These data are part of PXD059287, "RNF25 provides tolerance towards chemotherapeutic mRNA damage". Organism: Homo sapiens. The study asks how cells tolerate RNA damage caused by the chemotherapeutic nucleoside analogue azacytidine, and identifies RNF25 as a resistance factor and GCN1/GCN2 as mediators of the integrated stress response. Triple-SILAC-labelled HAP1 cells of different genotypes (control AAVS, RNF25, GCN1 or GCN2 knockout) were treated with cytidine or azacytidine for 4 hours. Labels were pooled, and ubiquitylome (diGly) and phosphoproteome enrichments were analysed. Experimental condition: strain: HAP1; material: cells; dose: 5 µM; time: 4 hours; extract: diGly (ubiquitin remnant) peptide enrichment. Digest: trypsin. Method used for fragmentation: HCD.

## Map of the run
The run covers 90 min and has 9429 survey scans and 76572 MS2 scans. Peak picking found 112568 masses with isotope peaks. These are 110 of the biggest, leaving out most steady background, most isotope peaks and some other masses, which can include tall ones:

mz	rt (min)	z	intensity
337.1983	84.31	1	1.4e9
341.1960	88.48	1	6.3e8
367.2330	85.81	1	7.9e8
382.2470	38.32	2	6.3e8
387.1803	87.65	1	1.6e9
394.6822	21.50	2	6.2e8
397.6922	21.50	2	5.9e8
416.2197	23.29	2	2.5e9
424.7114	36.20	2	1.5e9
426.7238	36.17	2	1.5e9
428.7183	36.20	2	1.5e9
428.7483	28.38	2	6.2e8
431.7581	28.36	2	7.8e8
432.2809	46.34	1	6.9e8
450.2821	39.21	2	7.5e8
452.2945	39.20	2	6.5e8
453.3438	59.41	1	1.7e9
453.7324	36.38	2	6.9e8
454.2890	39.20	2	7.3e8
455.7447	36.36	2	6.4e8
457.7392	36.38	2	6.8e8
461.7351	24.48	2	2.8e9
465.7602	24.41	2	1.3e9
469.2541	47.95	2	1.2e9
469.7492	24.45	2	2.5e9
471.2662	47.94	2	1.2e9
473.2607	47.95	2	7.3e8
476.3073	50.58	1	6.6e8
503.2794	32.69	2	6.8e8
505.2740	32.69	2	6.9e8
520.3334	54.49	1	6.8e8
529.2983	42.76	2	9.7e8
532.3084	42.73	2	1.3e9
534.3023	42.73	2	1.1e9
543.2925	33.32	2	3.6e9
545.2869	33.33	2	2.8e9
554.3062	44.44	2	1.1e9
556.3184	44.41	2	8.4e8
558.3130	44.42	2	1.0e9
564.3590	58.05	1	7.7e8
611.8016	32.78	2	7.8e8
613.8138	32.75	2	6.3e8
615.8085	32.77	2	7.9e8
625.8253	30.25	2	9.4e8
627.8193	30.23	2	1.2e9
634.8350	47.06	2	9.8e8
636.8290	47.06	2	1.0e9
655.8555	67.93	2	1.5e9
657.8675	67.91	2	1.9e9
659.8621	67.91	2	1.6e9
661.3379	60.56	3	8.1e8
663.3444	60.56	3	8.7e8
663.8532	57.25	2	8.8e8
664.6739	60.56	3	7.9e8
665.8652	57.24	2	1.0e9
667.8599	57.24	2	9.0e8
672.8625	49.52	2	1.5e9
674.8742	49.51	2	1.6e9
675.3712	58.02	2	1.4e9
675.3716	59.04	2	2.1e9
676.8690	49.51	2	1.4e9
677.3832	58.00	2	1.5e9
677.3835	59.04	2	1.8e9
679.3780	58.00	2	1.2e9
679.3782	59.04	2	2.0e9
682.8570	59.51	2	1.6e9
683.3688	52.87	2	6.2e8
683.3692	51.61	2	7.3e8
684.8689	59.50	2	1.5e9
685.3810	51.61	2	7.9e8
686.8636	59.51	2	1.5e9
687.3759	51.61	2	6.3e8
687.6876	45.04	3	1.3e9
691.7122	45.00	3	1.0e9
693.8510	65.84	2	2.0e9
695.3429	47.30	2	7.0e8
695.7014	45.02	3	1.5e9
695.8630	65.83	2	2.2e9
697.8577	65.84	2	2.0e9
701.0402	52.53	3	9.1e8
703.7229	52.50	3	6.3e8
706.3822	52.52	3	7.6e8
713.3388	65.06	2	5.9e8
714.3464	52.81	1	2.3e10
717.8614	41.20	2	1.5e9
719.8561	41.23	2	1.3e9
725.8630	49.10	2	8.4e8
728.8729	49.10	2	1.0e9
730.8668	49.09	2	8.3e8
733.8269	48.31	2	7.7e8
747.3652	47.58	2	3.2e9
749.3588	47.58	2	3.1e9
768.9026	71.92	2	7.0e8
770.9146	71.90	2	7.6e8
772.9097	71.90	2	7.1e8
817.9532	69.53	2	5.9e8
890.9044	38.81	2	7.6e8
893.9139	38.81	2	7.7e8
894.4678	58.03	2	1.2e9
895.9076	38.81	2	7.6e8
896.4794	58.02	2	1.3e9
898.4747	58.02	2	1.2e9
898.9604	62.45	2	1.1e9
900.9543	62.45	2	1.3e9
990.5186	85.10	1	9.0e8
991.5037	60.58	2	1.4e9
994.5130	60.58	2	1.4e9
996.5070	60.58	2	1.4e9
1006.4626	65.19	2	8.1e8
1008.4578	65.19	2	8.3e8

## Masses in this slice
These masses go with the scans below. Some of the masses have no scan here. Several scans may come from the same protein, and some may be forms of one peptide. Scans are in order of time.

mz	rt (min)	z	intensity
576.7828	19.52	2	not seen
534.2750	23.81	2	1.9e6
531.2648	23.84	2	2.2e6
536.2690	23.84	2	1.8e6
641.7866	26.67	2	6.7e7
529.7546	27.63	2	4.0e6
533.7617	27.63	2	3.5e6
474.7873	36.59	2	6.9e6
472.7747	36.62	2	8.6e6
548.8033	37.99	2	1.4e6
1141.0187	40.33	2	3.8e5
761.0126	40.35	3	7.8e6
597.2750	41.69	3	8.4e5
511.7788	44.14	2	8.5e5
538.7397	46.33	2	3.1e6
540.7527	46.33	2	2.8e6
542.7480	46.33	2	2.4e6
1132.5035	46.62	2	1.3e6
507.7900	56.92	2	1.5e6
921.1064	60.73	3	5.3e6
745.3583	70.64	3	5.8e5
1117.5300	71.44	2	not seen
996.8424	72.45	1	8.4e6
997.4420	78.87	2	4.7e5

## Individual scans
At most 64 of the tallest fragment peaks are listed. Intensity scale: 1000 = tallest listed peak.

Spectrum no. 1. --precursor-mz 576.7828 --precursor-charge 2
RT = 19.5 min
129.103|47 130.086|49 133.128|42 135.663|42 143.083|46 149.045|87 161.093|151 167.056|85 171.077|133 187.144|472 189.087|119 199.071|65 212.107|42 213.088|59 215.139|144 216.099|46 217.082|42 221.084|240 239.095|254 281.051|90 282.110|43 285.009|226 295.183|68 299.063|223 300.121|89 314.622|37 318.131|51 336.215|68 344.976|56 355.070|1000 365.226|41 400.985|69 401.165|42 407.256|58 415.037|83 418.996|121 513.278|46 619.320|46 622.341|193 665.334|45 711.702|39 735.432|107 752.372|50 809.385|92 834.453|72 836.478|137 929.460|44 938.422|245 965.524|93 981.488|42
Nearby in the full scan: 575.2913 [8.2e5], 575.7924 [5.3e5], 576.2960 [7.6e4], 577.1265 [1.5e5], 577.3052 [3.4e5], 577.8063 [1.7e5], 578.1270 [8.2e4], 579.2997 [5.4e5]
Candidate: not identified

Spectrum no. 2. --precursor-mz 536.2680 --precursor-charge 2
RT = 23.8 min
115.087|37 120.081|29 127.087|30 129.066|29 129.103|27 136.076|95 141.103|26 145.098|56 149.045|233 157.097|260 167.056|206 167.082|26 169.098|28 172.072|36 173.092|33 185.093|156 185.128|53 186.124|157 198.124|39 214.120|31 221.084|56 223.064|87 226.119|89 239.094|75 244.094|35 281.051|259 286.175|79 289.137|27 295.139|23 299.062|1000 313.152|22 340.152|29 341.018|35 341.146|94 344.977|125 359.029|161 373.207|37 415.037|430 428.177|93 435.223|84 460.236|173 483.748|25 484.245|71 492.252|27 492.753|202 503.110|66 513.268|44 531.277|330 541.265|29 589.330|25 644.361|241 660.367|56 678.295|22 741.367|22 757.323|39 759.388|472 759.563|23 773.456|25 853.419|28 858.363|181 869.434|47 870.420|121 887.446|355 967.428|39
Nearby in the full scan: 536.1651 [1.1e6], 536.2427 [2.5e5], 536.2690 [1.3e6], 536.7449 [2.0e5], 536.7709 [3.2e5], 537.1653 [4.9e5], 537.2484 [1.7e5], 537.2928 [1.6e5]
Candidate: SPQDLASTSR(+10), probability 99%
Assignments: 759.388 (y7); 887.446 (y8); 531.277 (y5); 157.097 (a2); 644.361 (y6); 492.753 (y9(2+)); 460.236 (y4); 185.093 (b2); 870.420 (y8-NH3); 341.146 (int. PQD); 428.177 (b4); 226.119 (int. PQ); 435.223 (y8-H2O(2+)); 484.245 (y9-NH3(2+)); 185.128 (y1); 869.434 (y8-H2O); 513.268 (y5-H2O); 198.124 (int. PQ-CO); 373.207 (y3); 244.094 (int. QD); 541.265 (b5); 167.082 (b2-H2O); 483.748 (y9-H2O(2+)); 295.139 (b3-H2O); 313.152 (b3)

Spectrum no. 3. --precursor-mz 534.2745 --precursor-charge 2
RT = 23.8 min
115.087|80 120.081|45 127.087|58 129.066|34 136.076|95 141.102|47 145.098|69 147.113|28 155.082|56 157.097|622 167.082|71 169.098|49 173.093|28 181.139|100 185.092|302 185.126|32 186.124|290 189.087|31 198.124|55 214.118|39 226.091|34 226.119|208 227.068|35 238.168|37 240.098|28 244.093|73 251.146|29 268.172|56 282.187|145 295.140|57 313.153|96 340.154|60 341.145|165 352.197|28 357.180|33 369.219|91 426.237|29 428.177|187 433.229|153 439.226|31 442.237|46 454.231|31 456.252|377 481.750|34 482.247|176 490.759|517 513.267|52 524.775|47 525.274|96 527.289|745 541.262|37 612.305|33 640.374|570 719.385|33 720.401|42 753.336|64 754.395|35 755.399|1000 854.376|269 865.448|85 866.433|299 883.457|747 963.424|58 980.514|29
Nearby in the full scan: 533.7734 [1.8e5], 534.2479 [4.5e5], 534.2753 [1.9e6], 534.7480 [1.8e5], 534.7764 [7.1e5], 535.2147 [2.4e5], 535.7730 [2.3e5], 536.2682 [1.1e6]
Compared with scan 2, this peptide measures about 3.99 Da lighter. Recurring here: that scan's b2, b3, b4 and b5. Moved by the same mass: scan 2's y1 to 181.139, y3 to 369.219, y4 to 456.252, y5 to 527.289, y6 to 640.374.
Candidate: SPQDLASTSR(+6), probability 99%
Assignments: 755.399 (y7); 883.457 (y8); 527.289 (y5); 157.097 (a2); 640.374 (y6); 490.759 (y9(2+)); 456.252 (y4); 185.092 (b2); 866.433 (y8-NH3); 226.119 (int. PQ); 428.177 (b4); 482.247 (y9-NH3(2+)); 341.145 (int. PQD); 433.229 (y8-H2O(2+)); 181.139 (y1); 313.153 (b3); 525.274 (prec-H2O(2+)); 369.219 (y3); 865.448 (y8-H2O); 244.093 (int. QD); 167.082 (b2-H2O); 295.140 (b3-H2O); 268.172 (y2); 198.124 (int. PQ-CO); 513.267 (a5); 442.237 (y8(2+)); 541.262 (b5); 481.750 (y9-H2O(2+)); 612.305 (b6); 357.180 (int. QDL); 189.087 (int. ST); 454.231 (int. PQDL); 439.226 (y4-NH3); 980.514 (y9); 251.146 (y2-NH3); 352.197 (y3-NH3)

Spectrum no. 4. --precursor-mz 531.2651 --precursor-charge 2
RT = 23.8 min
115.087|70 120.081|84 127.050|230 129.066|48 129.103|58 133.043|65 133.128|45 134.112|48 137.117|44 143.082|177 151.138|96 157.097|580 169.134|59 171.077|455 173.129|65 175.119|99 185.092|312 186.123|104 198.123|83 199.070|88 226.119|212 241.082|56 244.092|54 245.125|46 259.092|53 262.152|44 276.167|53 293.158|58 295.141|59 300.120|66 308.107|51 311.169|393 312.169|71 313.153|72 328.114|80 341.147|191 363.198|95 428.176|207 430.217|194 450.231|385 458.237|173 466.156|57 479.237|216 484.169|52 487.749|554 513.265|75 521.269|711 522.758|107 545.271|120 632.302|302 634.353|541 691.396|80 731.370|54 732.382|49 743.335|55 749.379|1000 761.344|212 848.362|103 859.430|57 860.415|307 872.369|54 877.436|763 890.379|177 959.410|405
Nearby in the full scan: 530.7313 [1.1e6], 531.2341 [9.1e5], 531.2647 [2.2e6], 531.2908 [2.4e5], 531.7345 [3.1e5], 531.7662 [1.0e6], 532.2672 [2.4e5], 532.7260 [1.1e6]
Against scan 3, this peptide measures about 6.02 Da lighter. Recurring here: scan 3's b2, b3 and b4. Moved by the same mass: scan 3's y1 to 175.119, y2 to 262.152, y3 to 363.198, y4 to 450.231, y5 to 521.269.
Candidate: SPQDLASTSR, probability 99%
Assignments: 749.379 (y7); 877.436 (y8); 521.269 (y5); 157.097 (a2); 487.749 (y9(2+)); 634.353 (y6); 450.231 (y4); 185.092 (b2); 860.415 (y8-NH3); 479.237 (y9-NH3(2+)); 226.119 (int. PQ); 428.176 (b4); 430.217 (y8-H2O(2+)); 341.147 (int. PQD); 522.758 (prec-NH3(2+)); 175.119 (y1); 363.198 (y3); 198.123 (int. PQ-CO); 313.153 (b3); 295.141 (b3-H2O); 859.430 (y8-H2O); 244.092 (int. QD); 731.370 (y7-H2O); 245.125 (y2-NH3); 262.152 (y2)

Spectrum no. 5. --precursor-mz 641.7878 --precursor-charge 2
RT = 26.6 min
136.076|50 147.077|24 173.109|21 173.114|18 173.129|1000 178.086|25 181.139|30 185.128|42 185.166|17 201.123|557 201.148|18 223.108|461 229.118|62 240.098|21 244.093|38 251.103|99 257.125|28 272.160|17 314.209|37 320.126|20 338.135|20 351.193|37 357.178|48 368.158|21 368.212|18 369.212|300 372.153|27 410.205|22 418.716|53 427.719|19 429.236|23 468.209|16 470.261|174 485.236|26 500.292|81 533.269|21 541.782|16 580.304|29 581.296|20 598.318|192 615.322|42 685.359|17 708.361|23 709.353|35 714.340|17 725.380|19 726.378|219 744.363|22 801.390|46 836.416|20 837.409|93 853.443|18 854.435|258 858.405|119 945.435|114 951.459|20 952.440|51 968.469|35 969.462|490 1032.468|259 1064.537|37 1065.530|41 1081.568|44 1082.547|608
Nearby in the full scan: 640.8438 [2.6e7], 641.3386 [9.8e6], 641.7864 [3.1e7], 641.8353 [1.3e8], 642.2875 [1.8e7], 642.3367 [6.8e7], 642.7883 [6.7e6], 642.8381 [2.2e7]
Candidate: SYSSGGEDGYVR(+6), probability 99%
Assignments: 223.108 (a2); 1032.468 (y10); 858.405 (y8); 945.435 (y9); 251.103 (b2); 500.292 (y4); 136.076 (immonium Y); 801.390 (y7); 615.322 (y5); 244.093 (int. GGE); 181.139 (y1); 744.363 (y6); 320.126 (b3-H2O); 338.135 (b3)

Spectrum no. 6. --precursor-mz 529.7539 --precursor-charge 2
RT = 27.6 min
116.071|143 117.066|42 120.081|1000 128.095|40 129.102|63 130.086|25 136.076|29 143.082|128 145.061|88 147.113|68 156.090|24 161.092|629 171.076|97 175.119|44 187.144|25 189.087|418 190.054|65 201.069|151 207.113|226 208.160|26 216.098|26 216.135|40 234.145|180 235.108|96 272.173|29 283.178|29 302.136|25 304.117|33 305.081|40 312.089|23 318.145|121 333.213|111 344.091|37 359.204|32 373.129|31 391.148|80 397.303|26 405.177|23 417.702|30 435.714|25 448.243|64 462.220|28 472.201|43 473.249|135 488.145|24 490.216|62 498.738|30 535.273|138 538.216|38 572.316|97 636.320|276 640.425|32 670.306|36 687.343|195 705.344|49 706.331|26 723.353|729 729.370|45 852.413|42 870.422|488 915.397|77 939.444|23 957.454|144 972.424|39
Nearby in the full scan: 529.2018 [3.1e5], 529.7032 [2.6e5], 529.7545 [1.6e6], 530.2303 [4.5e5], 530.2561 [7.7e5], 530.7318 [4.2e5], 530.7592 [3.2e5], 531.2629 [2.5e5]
Candidate: TSFSTSDVSK, probability 99%
Assignments: 120.081 (immonium F); 723.353 (y7); 161.092 (a2); 870.422 (y8); 189.087 (b2); 636.320 (y6); 207.113 (int. SF-CO); 234.145 (y2); 957.454 (y9); 535.273 (y5); 318.145 (b3-H2O); 333.213 (y3); 171.076 (b2-H2O); 235.108 (int. SF); 391.148 (int. STSD); 147.113 (y1); 448.243 (y4); 129.102 (y1-H2O); 705.344 (y7-H2O); 852.413 (y8-H2O); 216.135 (y2-H2O); 304.117 (int. TSD); 706.331 (y7-NH3); 130.086 (y1-NH3); 302.136 (int. SDV); 435.714 (y8(2+)); 939.444 (y9-H2O); 405.177 (b4-H2O)

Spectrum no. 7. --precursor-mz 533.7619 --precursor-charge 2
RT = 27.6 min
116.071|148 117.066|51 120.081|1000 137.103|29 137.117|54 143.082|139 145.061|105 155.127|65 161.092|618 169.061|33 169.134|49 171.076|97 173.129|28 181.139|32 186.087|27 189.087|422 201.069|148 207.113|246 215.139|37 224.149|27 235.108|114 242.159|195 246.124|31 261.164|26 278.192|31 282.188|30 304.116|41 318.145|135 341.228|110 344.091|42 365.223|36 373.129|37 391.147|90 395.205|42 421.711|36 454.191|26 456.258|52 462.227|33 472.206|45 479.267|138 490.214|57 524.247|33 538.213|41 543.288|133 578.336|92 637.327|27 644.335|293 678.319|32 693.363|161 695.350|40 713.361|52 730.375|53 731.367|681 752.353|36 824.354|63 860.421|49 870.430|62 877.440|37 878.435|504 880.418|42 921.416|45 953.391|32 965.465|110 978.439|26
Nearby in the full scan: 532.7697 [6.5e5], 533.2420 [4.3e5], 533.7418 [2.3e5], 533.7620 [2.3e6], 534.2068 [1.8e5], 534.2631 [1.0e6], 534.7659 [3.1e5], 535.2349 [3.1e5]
Against scan 6, this peptide measures about 8.02 Da heavier. Recurring here: that scan's b2. Shifted by that mass: scan 6's y1 to 155.127, y2 to 242.159, y3 to 341.228, y4 to 456.258, y5 to 543.288.
Candidate: TSFSTSDVSK(+8), probability 99%
Assignments: 120.081 (immonium F); 731.367 (y7); 161.092 (a2); 878.435 (y8); 189.087 (b2); 644.335 (y6); 207.113 (int. SF-CO); 242.159 (y2); 318.145 (b3-H2O); 543.288 (y5); 235.108 (int. SF); 341.228 (y3); 965.465 (y9); 171.076 (b2-H2O); 391.147 (int. STSD); 155.127 (y1); 137.117 (y1-H2O); 456.258 (y4); 713.361 (y7-H2O); 860.421 (y8-H2O); 304.116 (int. TSD); 224.149 (y2-H2O)

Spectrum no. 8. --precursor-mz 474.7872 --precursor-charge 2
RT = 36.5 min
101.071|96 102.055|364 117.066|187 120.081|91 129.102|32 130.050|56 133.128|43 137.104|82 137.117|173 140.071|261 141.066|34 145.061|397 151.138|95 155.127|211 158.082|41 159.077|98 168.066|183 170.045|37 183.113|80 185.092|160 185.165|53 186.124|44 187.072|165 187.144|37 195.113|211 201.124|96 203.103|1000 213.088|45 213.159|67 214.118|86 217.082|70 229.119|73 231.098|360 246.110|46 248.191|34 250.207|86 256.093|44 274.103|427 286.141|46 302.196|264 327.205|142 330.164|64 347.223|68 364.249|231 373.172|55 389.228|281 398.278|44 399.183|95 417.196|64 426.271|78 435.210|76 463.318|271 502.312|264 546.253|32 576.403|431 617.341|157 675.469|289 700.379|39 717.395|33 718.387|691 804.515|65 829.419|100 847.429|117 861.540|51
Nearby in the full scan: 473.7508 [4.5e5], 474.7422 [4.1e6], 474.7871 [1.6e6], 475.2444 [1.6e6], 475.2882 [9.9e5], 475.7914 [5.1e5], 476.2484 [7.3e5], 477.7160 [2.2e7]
Candidate: SGEVLVNVK(+4), probability 99%
Assignments: 576.403 (y5); 274.103 (b3); 145.061 (b2); 102.055 (immonium E); 675.469 (y6); 463.318 (y4); 364.249 (y3); 117.066 (a2); 327.205 (int. LVN); 151.138 (y1); 250.207 (y2); 426.271 (int. VLVN); 347.223 (y3-NH3); 804.515 (y7); 373.172 (b4); 861.540 (y8); 246.110 (a3); 286.141 (int. GEV); 256.093 (b3-H2O); 133.128 (y1-H2O)

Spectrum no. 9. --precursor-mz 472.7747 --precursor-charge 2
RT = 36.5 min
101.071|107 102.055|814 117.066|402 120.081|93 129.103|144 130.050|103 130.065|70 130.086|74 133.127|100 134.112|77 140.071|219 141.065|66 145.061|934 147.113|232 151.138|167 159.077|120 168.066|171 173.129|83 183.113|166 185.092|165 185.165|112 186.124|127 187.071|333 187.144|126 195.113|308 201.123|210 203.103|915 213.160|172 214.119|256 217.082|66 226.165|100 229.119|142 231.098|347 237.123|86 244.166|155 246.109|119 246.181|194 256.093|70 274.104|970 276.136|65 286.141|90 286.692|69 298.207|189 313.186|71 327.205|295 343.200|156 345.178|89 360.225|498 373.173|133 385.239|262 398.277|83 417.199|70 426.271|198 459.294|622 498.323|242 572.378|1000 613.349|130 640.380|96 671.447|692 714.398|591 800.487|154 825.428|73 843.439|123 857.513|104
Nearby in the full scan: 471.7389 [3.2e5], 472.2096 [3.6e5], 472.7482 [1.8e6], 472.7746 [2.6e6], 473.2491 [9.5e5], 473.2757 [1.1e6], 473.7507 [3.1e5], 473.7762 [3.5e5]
Against scan 8, this peptide measures about 4.02 Da lighter. Recurring here: that scan's b2, b3 and b4. Shifted by that mass: that scan's y1 to 147.113, y2 to 246.181, y3 to 360.225, y4 to 459.294, y5 to 572.378.
Candidate: SGEVLVNVK, probability 99%
Assignments: 572.378 (y5); 274.104 (b3); 145.061 (b2); 102.055 (immonium E); 671.447 (y6); 459.294 (y4); 360.225 (y3); 117.066 (a2); 187.071 (int. GE); 327.205 (int. LVN); 214.119 (int. VN); 147.113 (y1); 201.123 (int. EV-CO); 426.271 (int. VLVN); 246.181 (y2); 213.160 (int. VL); 343.200 (y3-NH3); 800.487 (y7); 129.103 (y1-H2O); 229.119 (int. EV); 373.173 (b4); 186.124 (int. VN-CO); 159.077 (int. GE-CO); 246.109 (a3); 185.165 (int. VL-CO); 857.513 (y8); 286.141 (int. GEV); 345.178 (a4); 130.086 (y1-NH3); 313.186 (int. VNV); 256.093 (b3-H2O); 286.692 (y5(2+))

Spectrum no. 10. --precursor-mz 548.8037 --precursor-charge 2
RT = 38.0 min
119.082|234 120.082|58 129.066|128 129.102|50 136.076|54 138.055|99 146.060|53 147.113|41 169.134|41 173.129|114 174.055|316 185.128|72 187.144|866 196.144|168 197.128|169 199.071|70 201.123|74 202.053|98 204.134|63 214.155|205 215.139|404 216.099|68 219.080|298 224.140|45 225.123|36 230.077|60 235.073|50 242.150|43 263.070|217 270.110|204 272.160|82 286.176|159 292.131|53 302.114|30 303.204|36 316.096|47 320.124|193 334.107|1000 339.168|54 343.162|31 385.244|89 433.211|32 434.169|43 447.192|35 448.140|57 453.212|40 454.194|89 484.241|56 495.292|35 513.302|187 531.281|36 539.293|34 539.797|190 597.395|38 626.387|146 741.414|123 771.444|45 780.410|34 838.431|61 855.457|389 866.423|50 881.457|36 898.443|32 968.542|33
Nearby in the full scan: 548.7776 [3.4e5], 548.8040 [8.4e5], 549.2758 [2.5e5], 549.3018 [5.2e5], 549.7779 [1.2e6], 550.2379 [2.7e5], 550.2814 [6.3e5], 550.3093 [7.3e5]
Candidate: QINDIQLSR(+10), probability 99%
Assignments: 855.457 (y7); 214.155 (a2); 539.797 (prec-H2O(2+)); 513.302 (y4); 626.387 (y5); 741.414 (y6); 385.244 (y3); 454.194 (b4-NH3); 272.160 (y2); 185.128 (y1); 838.431 (y7-NH3); 339.168 (b3-NH3); 224.140 (b2-H2O); 242.150 (b2); 453.212 (b4-H2O); 225.123 (b2-NH3); 495.292 (y4-H2O); 968.542 (y8); 343.162 (int. IND)

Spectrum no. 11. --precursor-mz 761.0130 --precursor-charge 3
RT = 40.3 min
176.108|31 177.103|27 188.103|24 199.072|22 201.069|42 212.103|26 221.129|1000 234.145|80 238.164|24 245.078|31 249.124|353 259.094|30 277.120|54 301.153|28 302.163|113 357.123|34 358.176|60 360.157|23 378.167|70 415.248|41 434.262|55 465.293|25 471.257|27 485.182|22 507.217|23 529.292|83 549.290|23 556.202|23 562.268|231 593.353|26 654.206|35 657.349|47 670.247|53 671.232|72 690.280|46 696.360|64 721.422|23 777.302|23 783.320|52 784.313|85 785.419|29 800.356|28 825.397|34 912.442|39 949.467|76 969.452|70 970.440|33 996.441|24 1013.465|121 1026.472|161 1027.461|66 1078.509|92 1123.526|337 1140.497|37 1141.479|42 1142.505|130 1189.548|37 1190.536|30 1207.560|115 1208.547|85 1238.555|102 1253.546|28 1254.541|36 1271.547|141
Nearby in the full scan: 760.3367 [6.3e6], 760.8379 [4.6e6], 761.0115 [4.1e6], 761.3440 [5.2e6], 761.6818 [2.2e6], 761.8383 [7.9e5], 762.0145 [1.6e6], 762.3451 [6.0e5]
Candidate: QSDENNLK(gg)DPGGSEFDSISK, probability 99%
Assignments: 1123.526 (y11); 562.268 (y11(2+)); 1026.472 (y10); 1238.555 (y12); 784.313 (b7-NH3); 234.145 (y2); 671.232 (b6-NH3); 969.452 (y9); 696.360 (y6); 434.262 (y4); 670.247 (b6-H2O); 783.320 (b7-H2O); 1141.479 (b9-NH3); 912.442 (y8); 1140.497 (b9-H2O); 825.397 (y7); 471.257 (int. LK(gg)D); 212.103 (int. PGG); 188.103 (a2); 556.202 (b5-H2O); 549.290 (y5); 199.072 (b2-NH3)

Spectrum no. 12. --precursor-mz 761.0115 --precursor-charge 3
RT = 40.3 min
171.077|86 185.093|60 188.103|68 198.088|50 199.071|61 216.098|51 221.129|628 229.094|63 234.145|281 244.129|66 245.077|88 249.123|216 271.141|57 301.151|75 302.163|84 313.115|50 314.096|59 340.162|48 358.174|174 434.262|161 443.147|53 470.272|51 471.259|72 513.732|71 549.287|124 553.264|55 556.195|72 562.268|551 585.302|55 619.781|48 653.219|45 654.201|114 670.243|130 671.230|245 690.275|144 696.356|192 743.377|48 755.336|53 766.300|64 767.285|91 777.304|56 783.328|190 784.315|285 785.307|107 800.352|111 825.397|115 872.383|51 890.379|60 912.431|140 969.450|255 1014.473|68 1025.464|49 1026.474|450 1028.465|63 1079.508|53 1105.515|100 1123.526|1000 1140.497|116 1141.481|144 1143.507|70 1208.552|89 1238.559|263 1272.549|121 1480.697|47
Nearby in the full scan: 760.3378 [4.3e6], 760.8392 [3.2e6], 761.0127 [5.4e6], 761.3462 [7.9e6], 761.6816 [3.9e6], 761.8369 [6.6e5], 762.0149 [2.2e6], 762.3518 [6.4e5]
The same precursor as scan 11 and at about the same time. The peaks in common include scan 11's y6, y7, y8, y9, y10, y11, y11(2+) and y12.
Candidate: QSDENNLK(gg)DPGGSEFDSISK, probability 99%
Assignments: 1123.526 (y11); 562.268 (y11(2+)); 1026.474 (y10); 784.315 (b7-NH3); 234.145 (y2); 1238.559 (y12); 969.450 (y9); 671.230 (b6-NH3); 696.356 (y6); 783.328 (b7-H2O); 358.174 (int. K(gg)D); 434.262 (y4); 1141.481 (b9-NH3); 912.431 (y8); 670.243 (b6-H2O); 549.287 (y5); 1140.497 (b9-H2O); 825.397 (y7); 1105.515 (y11-H2O); 245.077 (int. DE); 471.259 (int. LK(gg)D); 556.195 (b5-H2O); 188.103 (a2); 229.094 (int. NN); 199.071 (b2-NH3); 314.096 (b3-NH3); 553.264 (y11-H2O(2+)); 585.302 (int. NLK(gg)D); 755.336 (prec-NH3(3+)); 443.147 (b4-NH3); 216.098 (b2); 470.272 (int. NLK(gg)); 198.088 (b2-H2O); 313.115 (b3-H2O); 1025.464 (b8-H2O); 619.781 (y12(2+)); 1480.697 (y13)

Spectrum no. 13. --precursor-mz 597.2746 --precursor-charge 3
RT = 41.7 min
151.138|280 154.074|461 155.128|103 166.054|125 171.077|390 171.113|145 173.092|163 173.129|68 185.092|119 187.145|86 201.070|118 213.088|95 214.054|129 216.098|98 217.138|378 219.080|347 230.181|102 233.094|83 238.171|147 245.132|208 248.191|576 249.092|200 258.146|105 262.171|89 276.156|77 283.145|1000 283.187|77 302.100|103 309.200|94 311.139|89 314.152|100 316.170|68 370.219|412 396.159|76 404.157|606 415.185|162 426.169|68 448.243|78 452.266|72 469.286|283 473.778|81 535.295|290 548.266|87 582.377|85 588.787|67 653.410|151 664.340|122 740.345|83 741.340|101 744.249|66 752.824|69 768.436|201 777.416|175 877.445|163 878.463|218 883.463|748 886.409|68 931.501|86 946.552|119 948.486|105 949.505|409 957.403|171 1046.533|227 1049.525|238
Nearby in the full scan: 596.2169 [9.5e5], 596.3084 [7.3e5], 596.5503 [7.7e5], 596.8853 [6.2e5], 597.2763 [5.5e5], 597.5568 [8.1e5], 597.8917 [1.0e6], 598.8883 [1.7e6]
Candidate: DMTM(ox)FVTASKDNTAK(gg), probability 55%
Assignments: 219.080 (a2); 1049.525 (y9); 877.445 (y7); 948.486 (y8)

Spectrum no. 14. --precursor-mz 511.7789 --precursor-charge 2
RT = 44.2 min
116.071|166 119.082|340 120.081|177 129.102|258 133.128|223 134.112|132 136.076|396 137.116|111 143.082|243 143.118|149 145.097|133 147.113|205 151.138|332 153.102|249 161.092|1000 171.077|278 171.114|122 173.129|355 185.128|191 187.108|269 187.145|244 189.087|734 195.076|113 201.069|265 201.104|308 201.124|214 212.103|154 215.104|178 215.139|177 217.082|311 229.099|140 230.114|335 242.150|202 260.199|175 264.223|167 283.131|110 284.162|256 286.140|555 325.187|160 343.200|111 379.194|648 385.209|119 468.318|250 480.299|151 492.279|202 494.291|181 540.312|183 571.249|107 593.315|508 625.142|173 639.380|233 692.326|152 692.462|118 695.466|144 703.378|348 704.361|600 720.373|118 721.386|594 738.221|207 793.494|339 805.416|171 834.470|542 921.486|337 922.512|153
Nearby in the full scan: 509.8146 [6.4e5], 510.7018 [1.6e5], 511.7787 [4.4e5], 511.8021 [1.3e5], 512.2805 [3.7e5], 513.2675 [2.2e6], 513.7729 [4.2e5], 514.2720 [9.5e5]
Candidate: TSIQTLC[+125.0477]K[+4.0251], probability 90%
Assignments: 161.092 (a2); 189.087 (b2); 379.194 (y2); 704.361 (y5-NH3); 721.386 (y5); 834.470 (y6); 703.378 (y5-H2O); 151.138 (y1); 171.077 (b2-H2O); 284.162 (b3-H2O); 133.128 (y1-H2O); 492.279 (y3); 325.187 (int. IQT-H2O); 134.112 (y1-NH3); 343.200 (int. IQT)

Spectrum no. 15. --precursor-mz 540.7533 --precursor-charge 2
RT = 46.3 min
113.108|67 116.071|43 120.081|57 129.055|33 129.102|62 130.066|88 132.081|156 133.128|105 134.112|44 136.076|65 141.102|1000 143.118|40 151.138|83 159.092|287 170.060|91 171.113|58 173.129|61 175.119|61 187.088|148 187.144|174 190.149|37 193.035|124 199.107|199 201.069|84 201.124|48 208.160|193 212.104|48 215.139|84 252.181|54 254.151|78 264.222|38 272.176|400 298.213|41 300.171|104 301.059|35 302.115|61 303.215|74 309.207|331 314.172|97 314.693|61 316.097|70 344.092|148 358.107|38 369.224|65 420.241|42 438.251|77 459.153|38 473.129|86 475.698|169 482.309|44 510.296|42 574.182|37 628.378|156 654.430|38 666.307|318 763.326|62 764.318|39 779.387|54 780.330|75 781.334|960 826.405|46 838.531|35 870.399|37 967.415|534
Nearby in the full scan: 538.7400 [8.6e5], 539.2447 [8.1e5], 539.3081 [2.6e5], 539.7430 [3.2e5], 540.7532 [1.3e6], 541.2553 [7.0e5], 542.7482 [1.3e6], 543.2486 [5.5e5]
Candidate: LWDC[+125.0477]ETGK[+4.0251], probability 90%
Assignments: 781.334 (y6); 967.415 (y7); 272.176 (a2); 309.207 (y3); 666.307 (y5); 159.092 (immonium W); 208.160 (y2); 475.698 (y7-NH3(2+)); 344.092 (int. DC[+125.0477]); 133.128 (y1-H2O); 300.171 (b2); 151.138 (y1); 438.251 (y4); 316.097 (int. DC[+125.0477]-CO); 763.326 (y6-H2O); 302.115 (int. WD); 134.112 (y1-NH3); 420.241 (y4-H2O); 459.153 (int. C[+125.0477]ET); 358.107 (int. C[+125.0477]E); 574.182 (int. DC[+125.0477]ET); 190.149 (y2-H2O)

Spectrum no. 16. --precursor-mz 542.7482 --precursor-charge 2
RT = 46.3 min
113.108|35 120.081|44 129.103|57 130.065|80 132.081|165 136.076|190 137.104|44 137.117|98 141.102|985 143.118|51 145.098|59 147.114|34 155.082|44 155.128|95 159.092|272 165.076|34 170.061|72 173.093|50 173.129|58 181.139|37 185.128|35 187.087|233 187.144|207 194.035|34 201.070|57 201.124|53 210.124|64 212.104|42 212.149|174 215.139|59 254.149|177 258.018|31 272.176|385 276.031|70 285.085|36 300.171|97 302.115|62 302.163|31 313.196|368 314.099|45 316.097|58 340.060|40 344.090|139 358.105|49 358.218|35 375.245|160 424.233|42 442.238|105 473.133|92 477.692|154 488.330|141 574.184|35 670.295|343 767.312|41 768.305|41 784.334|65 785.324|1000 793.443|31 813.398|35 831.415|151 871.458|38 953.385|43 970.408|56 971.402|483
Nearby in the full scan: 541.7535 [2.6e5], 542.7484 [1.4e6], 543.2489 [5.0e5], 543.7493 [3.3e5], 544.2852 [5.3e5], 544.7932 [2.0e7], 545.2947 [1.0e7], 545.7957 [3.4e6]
Against scan 15, the neutral mass is about 3.99 Da heavier. Recurring here: that scan's b2. Moved by the same mass: scan 15's y1 to 155.128, y2 to 212.149, y3 to 313.196, y4 to 442.238, y5 to 670.295.
Candidate: LWDC[+125.0477]ETGK[+8.0142], probability 90%
Assignments: 785.324 (y6); 971.402 (y7); 272.176 (a2); 313.196 (y3); 670.295 (y5); 159.092 (immonium W); 212.149 (y2); 477.692 (y7-NH3(2+)); 344.090 (int. DC[+125.0477]); 442.238 (y4); 137.117 (y1-H2O); 300.171 (b2); 155.128 (y1); 473.133 (int. DC[+125.0477]E); 302.115 (int. WD); 316.097 (int. DC[+125.0477]-CO); 358.105 (int. C[+125.0477]E); 953.385 (y7-H2O); 767.312 (y6-H2O); 574.184 (int. DC[+125.0477]ET)

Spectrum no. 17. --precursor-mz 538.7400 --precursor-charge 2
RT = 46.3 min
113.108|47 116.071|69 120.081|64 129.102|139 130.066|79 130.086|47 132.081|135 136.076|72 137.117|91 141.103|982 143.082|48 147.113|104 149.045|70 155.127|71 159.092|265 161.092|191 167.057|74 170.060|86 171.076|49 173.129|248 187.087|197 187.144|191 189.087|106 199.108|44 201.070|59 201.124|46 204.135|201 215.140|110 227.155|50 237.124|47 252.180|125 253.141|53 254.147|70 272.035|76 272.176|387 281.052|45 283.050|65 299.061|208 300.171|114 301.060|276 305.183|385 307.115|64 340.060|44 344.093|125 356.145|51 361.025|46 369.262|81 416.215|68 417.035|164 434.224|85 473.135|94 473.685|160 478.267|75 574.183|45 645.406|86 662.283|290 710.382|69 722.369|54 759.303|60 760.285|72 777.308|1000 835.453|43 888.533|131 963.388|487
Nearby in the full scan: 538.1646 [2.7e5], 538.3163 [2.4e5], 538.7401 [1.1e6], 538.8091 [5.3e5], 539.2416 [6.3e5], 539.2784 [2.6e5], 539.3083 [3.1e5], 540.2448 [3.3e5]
Compared with scan 15, the neutral mass is about 4.03 Da lighter. Recurring here: scan 15's b2. Shifted by that mass: scan 15's y1 to 147.113, y2 to 204.135, y3 to 305.183, y4 to 434.224, y5 to 662.283.
Candidate: LWDC[+125.0477]ETGK, probability 90%
Assignments: 777.308 (y6); 963.388 (y7); 272.176 (a2); 305.183 (y3); 662.283 (y5); 159.092 (immonium W); 204.135 (y2); 473.685 (y7-NH3(2+)); 129.102 (y1-H2O); 344.093 (int. DC[+125.0477]); 300.171 (b2); 147.113 (y1); 473.135 (int. DC[+125.0477]E); 434.224 (y4); 760.285 (y6-NH3); 416.215 (y4-H2O); 759.303 (y6-H2O); 130.086 (y1-NH3); 574.183 (int. DC[+125.0477]ET)

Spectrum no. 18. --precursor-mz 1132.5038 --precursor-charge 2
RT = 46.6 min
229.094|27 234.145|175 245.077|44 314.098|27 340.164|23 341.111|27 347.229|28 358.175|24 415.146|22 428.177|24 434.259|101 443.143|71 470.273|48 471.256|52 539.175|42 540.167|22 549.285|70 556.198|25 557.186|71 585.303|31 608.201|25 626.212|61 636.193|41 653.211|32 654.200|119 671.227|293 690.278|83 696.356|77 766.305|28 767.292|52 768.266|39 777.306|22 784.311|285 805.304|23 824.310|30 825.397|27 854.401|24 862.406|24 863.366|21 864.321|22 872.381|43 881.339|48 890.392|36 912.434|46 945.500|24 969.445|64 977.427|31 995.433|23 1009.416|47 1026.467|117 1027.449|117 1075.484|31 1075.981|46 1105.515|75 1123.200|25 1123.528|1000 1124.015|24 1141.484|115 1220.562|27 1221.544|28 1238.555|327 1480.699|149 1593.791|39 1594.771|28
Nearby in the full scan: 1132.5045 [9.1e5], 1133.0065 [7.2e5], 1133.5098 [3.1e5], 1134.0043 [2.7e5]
Compared with scan 12, this peptide measures about 17.02 Da lighter. Shared peaks include scan 12's y5, y6, y7, y8, y9, y11, y12 and y13.
Candidate: (pyro)-QSDENNLK(gg)DPGGSEFDSISK, probability 99%
Assignments: 1123.528 (y11); 1238.555 (y12); 671.227 (b6); 784.311 (b7); 234.145 (y2); 1480.699 (y13); 654.200 (b6-NH3); 1026.467 (b8); 1141.484 (b9); 434.259 (y4); 696.356 (y6); 1105.515 (y11-H2O); 443.143 (b4); 557.186 (b5); 549.285 (y5); 969.445 (y9); 471.256 (int. LK(gg)D); 767.292 (b7-NH3); 470.273 (int. NLK(gg)); 1009.416 (b8-NH3); 912.434 (y8); 245.077 (int. DE); 539.175 (b5-H2O); 1593.791 (y14); 653.211 (b6-H2O); 585.303 (int. NLK(gg)D); 766.305 (b7-H2O); 1221.544 (y12-NH3); 347.229 (y3); 825.397 (y7); 1220.562 (y12-H2O); 314.098 (b3); 229.094 (int. NN); 854.401 (y15(2+)); 428.177 (int. PGGSE); 358.175 (int. K(gg)D); 415.146 (a4); 540.167 (b5-NH3)

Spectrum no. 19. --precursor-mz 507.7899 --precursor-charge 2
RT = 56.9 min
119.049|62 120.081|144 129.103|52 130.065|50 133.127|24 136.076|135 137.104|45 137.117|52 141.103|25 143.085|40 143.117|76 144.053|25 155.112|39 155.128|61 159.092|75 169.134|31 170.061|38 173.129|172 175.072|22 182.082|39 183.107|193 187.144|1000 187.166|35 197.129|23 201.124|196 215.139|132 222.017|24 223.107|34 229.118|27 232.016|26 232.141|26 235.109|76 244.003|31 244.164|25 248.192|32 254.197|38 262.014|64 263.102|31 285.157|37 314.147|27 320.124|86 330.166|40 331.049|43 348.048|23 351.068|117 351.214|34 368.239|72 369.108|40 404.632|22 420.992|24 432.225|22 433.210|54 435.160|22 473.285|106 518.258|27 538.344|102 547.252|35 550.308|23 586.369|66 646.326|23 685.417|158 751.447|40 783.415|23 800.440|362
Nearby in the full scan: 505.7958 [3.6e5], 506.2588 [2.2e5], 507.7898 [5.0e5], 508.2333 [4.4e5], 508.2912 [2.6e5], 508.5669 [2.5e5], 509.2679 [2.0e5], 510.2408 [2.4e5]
Candidate: TLDFGLNVK(+8), probability 99%
Assignments: 187.144 (a2); 800.440 (y7); 201.124 (int. LD-CO); 685.417 (y6); 120.081 (immonium F); 215.139 (b2); 538.344 (y5); 320.124 (int. DFG); 235.109 (int. DF-CO); 368.239 (y3); 155.128 (y1); 433.210 (int. LDFG); 137.117 (y1-H2O); 330.166 (b3); 254.197 (y2); 285.157 (int. GLN); 351.214 (y3-NH3); 263.102 (int. DF); 229.118 (int. LD); 197.129 (b2-H2O); 783.415 (y7-NH3); 432.225 (int. FGLN)

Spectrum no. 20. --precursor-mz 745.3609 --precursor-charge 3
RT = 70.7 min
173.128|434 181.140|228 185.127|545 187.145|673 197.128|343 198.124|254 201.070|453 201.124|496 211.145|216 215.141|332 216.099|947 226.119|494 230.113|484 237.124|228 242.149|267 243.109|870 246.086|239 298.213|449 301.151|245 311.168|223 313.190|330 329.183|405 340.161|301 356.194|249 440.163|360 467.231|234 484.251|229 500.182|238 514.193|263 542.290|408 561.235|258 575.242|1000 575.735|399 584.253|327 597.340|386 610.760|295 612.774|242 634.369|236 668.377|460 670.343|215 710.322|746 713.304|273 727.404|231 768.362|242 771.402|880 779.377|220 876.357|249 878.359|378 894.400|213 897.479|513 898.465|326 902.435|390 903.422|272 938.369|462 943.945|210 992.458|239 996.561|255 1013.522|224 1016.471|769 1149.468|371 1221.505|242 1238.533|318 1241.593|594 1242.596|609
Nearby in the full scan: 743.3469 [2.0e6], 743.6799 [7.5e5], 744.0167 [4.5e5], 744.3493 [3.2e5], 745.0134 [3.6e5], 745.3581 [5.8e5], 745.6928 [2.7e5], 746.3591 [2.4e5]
Candidate: TPSC[+125.0477]PVC[+125.0477]QTAVTQAIQIHS, probability 90%
Assignments: 243.109 (y2); 710.322 (b6); 897.479 (y8); 938.369 (b7); 668.377 (y6); 329.183 (int. VTQ); 597.340 (y5); 1149.468 (b9-H2O); 313.190 (int. QAI); 1238.533 (b10); 514.193 (b4); 996.561 (y9); 356.194 (y3); 301.151 (int. QTA); 1221.505 (b10-NH3); 467.231 (y4-NH3); 484.251 (y4)

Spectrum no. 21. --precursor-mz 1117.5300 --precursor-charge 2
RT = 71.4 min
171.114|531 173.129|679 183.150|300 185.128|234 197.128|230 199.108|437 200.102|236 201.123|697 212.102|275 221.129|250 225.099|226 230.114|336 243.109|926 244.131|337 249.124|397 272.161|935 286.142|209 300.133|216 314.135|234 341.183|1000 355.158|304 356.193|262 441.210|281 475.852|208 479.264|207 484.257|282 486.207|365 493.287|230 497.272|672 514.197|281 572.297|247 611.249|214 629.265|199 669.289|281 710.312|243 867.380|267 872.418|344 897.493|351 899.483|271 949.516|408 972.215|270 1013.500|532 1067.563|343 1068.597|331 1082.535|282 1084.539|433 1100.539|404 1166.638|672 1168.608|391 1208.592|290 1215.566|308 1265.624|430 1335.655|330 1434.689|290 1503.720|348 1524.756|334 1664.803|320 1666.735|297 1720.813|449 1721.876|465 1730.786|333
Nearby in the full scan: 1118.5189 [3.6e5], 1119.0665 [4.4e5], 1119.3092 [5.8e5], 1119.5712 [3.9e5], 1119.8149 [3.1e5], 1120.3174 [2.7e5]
The same neutral mass as scan 20, at another charge. Shared peaks include that scan's b4, b6, y2, y3, y4 and y8.
Candidate: TPSC[+125.0477]PVC[+125.0477]QTAVTQAIQIHS, probability 90%
Assignments: 243.109 (y2); 171.114 (a2); 199.108 (b2); 897.493 (y8); 1524.756 (y13); 484.257 (y4); 514.197 (b4); 356.193 (y3); 710.312 (b6); 225.099 (y2-H2O); 611.249 (b5); 286.142 (b3)

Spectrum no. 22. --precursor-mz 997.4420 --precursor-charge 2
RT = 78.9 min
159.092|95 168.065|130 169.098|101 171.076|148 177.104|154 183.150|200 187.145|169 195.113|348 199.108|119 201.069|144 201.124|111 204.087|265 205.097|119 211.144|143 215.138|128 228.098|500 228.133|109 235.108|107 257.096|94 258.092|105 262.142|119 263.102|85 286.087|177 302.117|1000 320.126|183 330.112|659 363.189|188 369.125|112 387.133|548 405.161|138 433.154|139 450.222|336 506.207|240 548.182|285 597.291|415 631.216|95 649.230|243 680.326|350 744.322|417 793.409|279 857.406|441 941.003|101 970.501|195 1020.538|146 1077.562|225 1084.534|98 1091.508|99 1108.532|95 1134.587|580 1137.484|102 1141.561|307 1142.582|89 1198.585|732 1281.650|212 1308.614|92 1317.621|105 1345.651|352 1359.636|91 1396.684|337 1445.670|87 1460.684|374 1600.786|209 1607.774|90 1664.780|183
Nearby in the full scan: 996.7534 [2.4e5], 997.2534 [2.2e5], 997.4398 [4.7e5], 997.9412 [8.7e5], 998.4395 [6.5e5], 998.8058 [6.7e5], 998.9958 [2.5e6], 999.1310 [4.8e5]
Candidate: TC[+125.0477]GFDFGGNIIM[+15.9949]FSTDK, probability 90%
Assignments: 302.117 (a2); 1198.585 (y11); 330.112 (b2); 1134.587 (y11-CH4SO); 387.133 (b3); 857.406 (y7); 744.322 (y6); 597.291 (y5); 1460.684 (y13); 1345.651 (y12); 680.326 (y6-CH4SO); 1396.684 (y13-CH4SO); 450.222 (y4); 1141.561 (y10); 548.182 (int. C[+125.0477]GFD); 793.409 (y7-CH4SO); 649.230 (b5); 1077.562 (y10-CH4SO); 1281.650 (y12-CH4SO); 970.501 (y8); 363.189 (y3); 1664.780 (y15); 320.126 (int. GFD); 286.087 (int. C[+125.0477]G); 177.104 (int. GF-CO); 1020.538 (y9-CH4SO); 433.154 (int. C[+125.0477]GF); 205.097 (int. GF); 262.142 (y2); 369.125 (b3-H2O); 228.133 (int. NI); 235.108 (int. FS); 258.092 (int. C[+125.0477]G-CO); 1137.484 (b10); 1084.534 (y9); 631.216 (b5-H2O); 263.102 (int. FD)

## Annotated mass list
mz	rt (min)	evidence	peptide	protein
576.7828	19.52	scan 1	unknown	-
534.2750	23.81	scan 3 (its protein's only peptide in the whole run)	SPQDLASTSR(+6)	CBX8 (rests on one peptide)
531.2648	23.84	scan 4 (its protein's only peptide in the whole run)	SPQDLASTSR	CBX8 (rests on one peptide)
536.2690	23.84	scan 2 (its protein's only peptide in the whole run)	SPQDLASTSR(+10)	CBX8 (rests on one peptide)
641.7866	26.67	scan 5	SYSSGGEDGYVR(+6)	EIF3I
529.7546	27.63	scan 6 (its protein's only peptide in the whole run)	TSFSTSDVSK	MYO9B (rests on one peptide)
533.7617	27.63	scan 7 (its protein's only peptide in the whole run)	TSFSTSDVSK(+8)	MYO9B (rests on one peptide)
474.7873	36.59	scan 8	SGEVLVNVK(+4)	EIF3I
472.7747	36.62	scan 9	SGEVLVNVK	EIF3I
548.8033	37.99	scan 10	QINDIQLSR(+10)	EIF3I
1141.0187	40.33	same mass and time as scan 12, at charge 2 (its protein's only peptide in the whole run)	QSDENNLK(gg)DPGGSEFDSISK	ILRUN (rests on one peptide)
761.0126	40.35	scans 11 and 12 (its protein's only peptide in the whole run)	QSDENNLK(gg)DPGGSEFDSISK	ILRUN (rests on one peptide)
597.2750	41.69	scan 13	DMTM(ox)FVTASKDNTAK(gg) (uncertain)	EIF3I, if the peptide is right
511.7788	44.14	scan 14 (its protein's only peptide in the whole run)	TSIQTLC[+125.0477]K[+4.0251]	TRAF3IP1 (rests on one peptide)
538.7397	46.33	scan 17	LWDC[+125.0477]ETGK	EIF3I
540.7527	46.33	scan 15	LWDC[+125.0477]ETGK[+4.0251]	EIF3I
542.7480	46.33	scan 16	LWDC[+125.0477]ETGK[+8.0142]	EIF3I
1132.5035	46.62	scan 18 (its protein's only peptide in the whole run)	(pyro)-QSDENNLK(gg)DPGGSEFDSISK	ILRUN (rests on one peptide)
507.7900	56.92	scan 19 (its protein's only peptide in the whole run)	TLDFGLNVK(+8)	LIMK2 (rests on one peptide)
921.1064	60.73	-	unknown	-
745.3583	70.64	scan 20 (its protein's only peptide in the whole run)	TPSC[+125.0477]PVC[+125.0477]QTAVTQAIQIHS	MEX3C (rests on one peptide)
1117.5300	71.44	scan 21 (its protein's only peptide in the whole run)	TPSC[+125.0477]PVC[+125.0477]QTAVTQAIQIHS	MEX3C (rests on one peptide)
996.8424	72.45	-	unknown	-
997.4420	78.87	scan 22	TC[+125.0477]GFDFGGNIIM[+15.9949]FSTDK	EIF3I

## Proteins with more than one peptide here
- Scans 5, 8, 9, 10, 15, 16, 17 and 22: 5 peptides of Eukaryotic translation initiation factor 3 subunit I (EIF3I, Q13347). These scans cover residues 78-85, 98-114, 177-185, 190-198 and 299-310 of its 325 residues. Scan 13 may belong here too.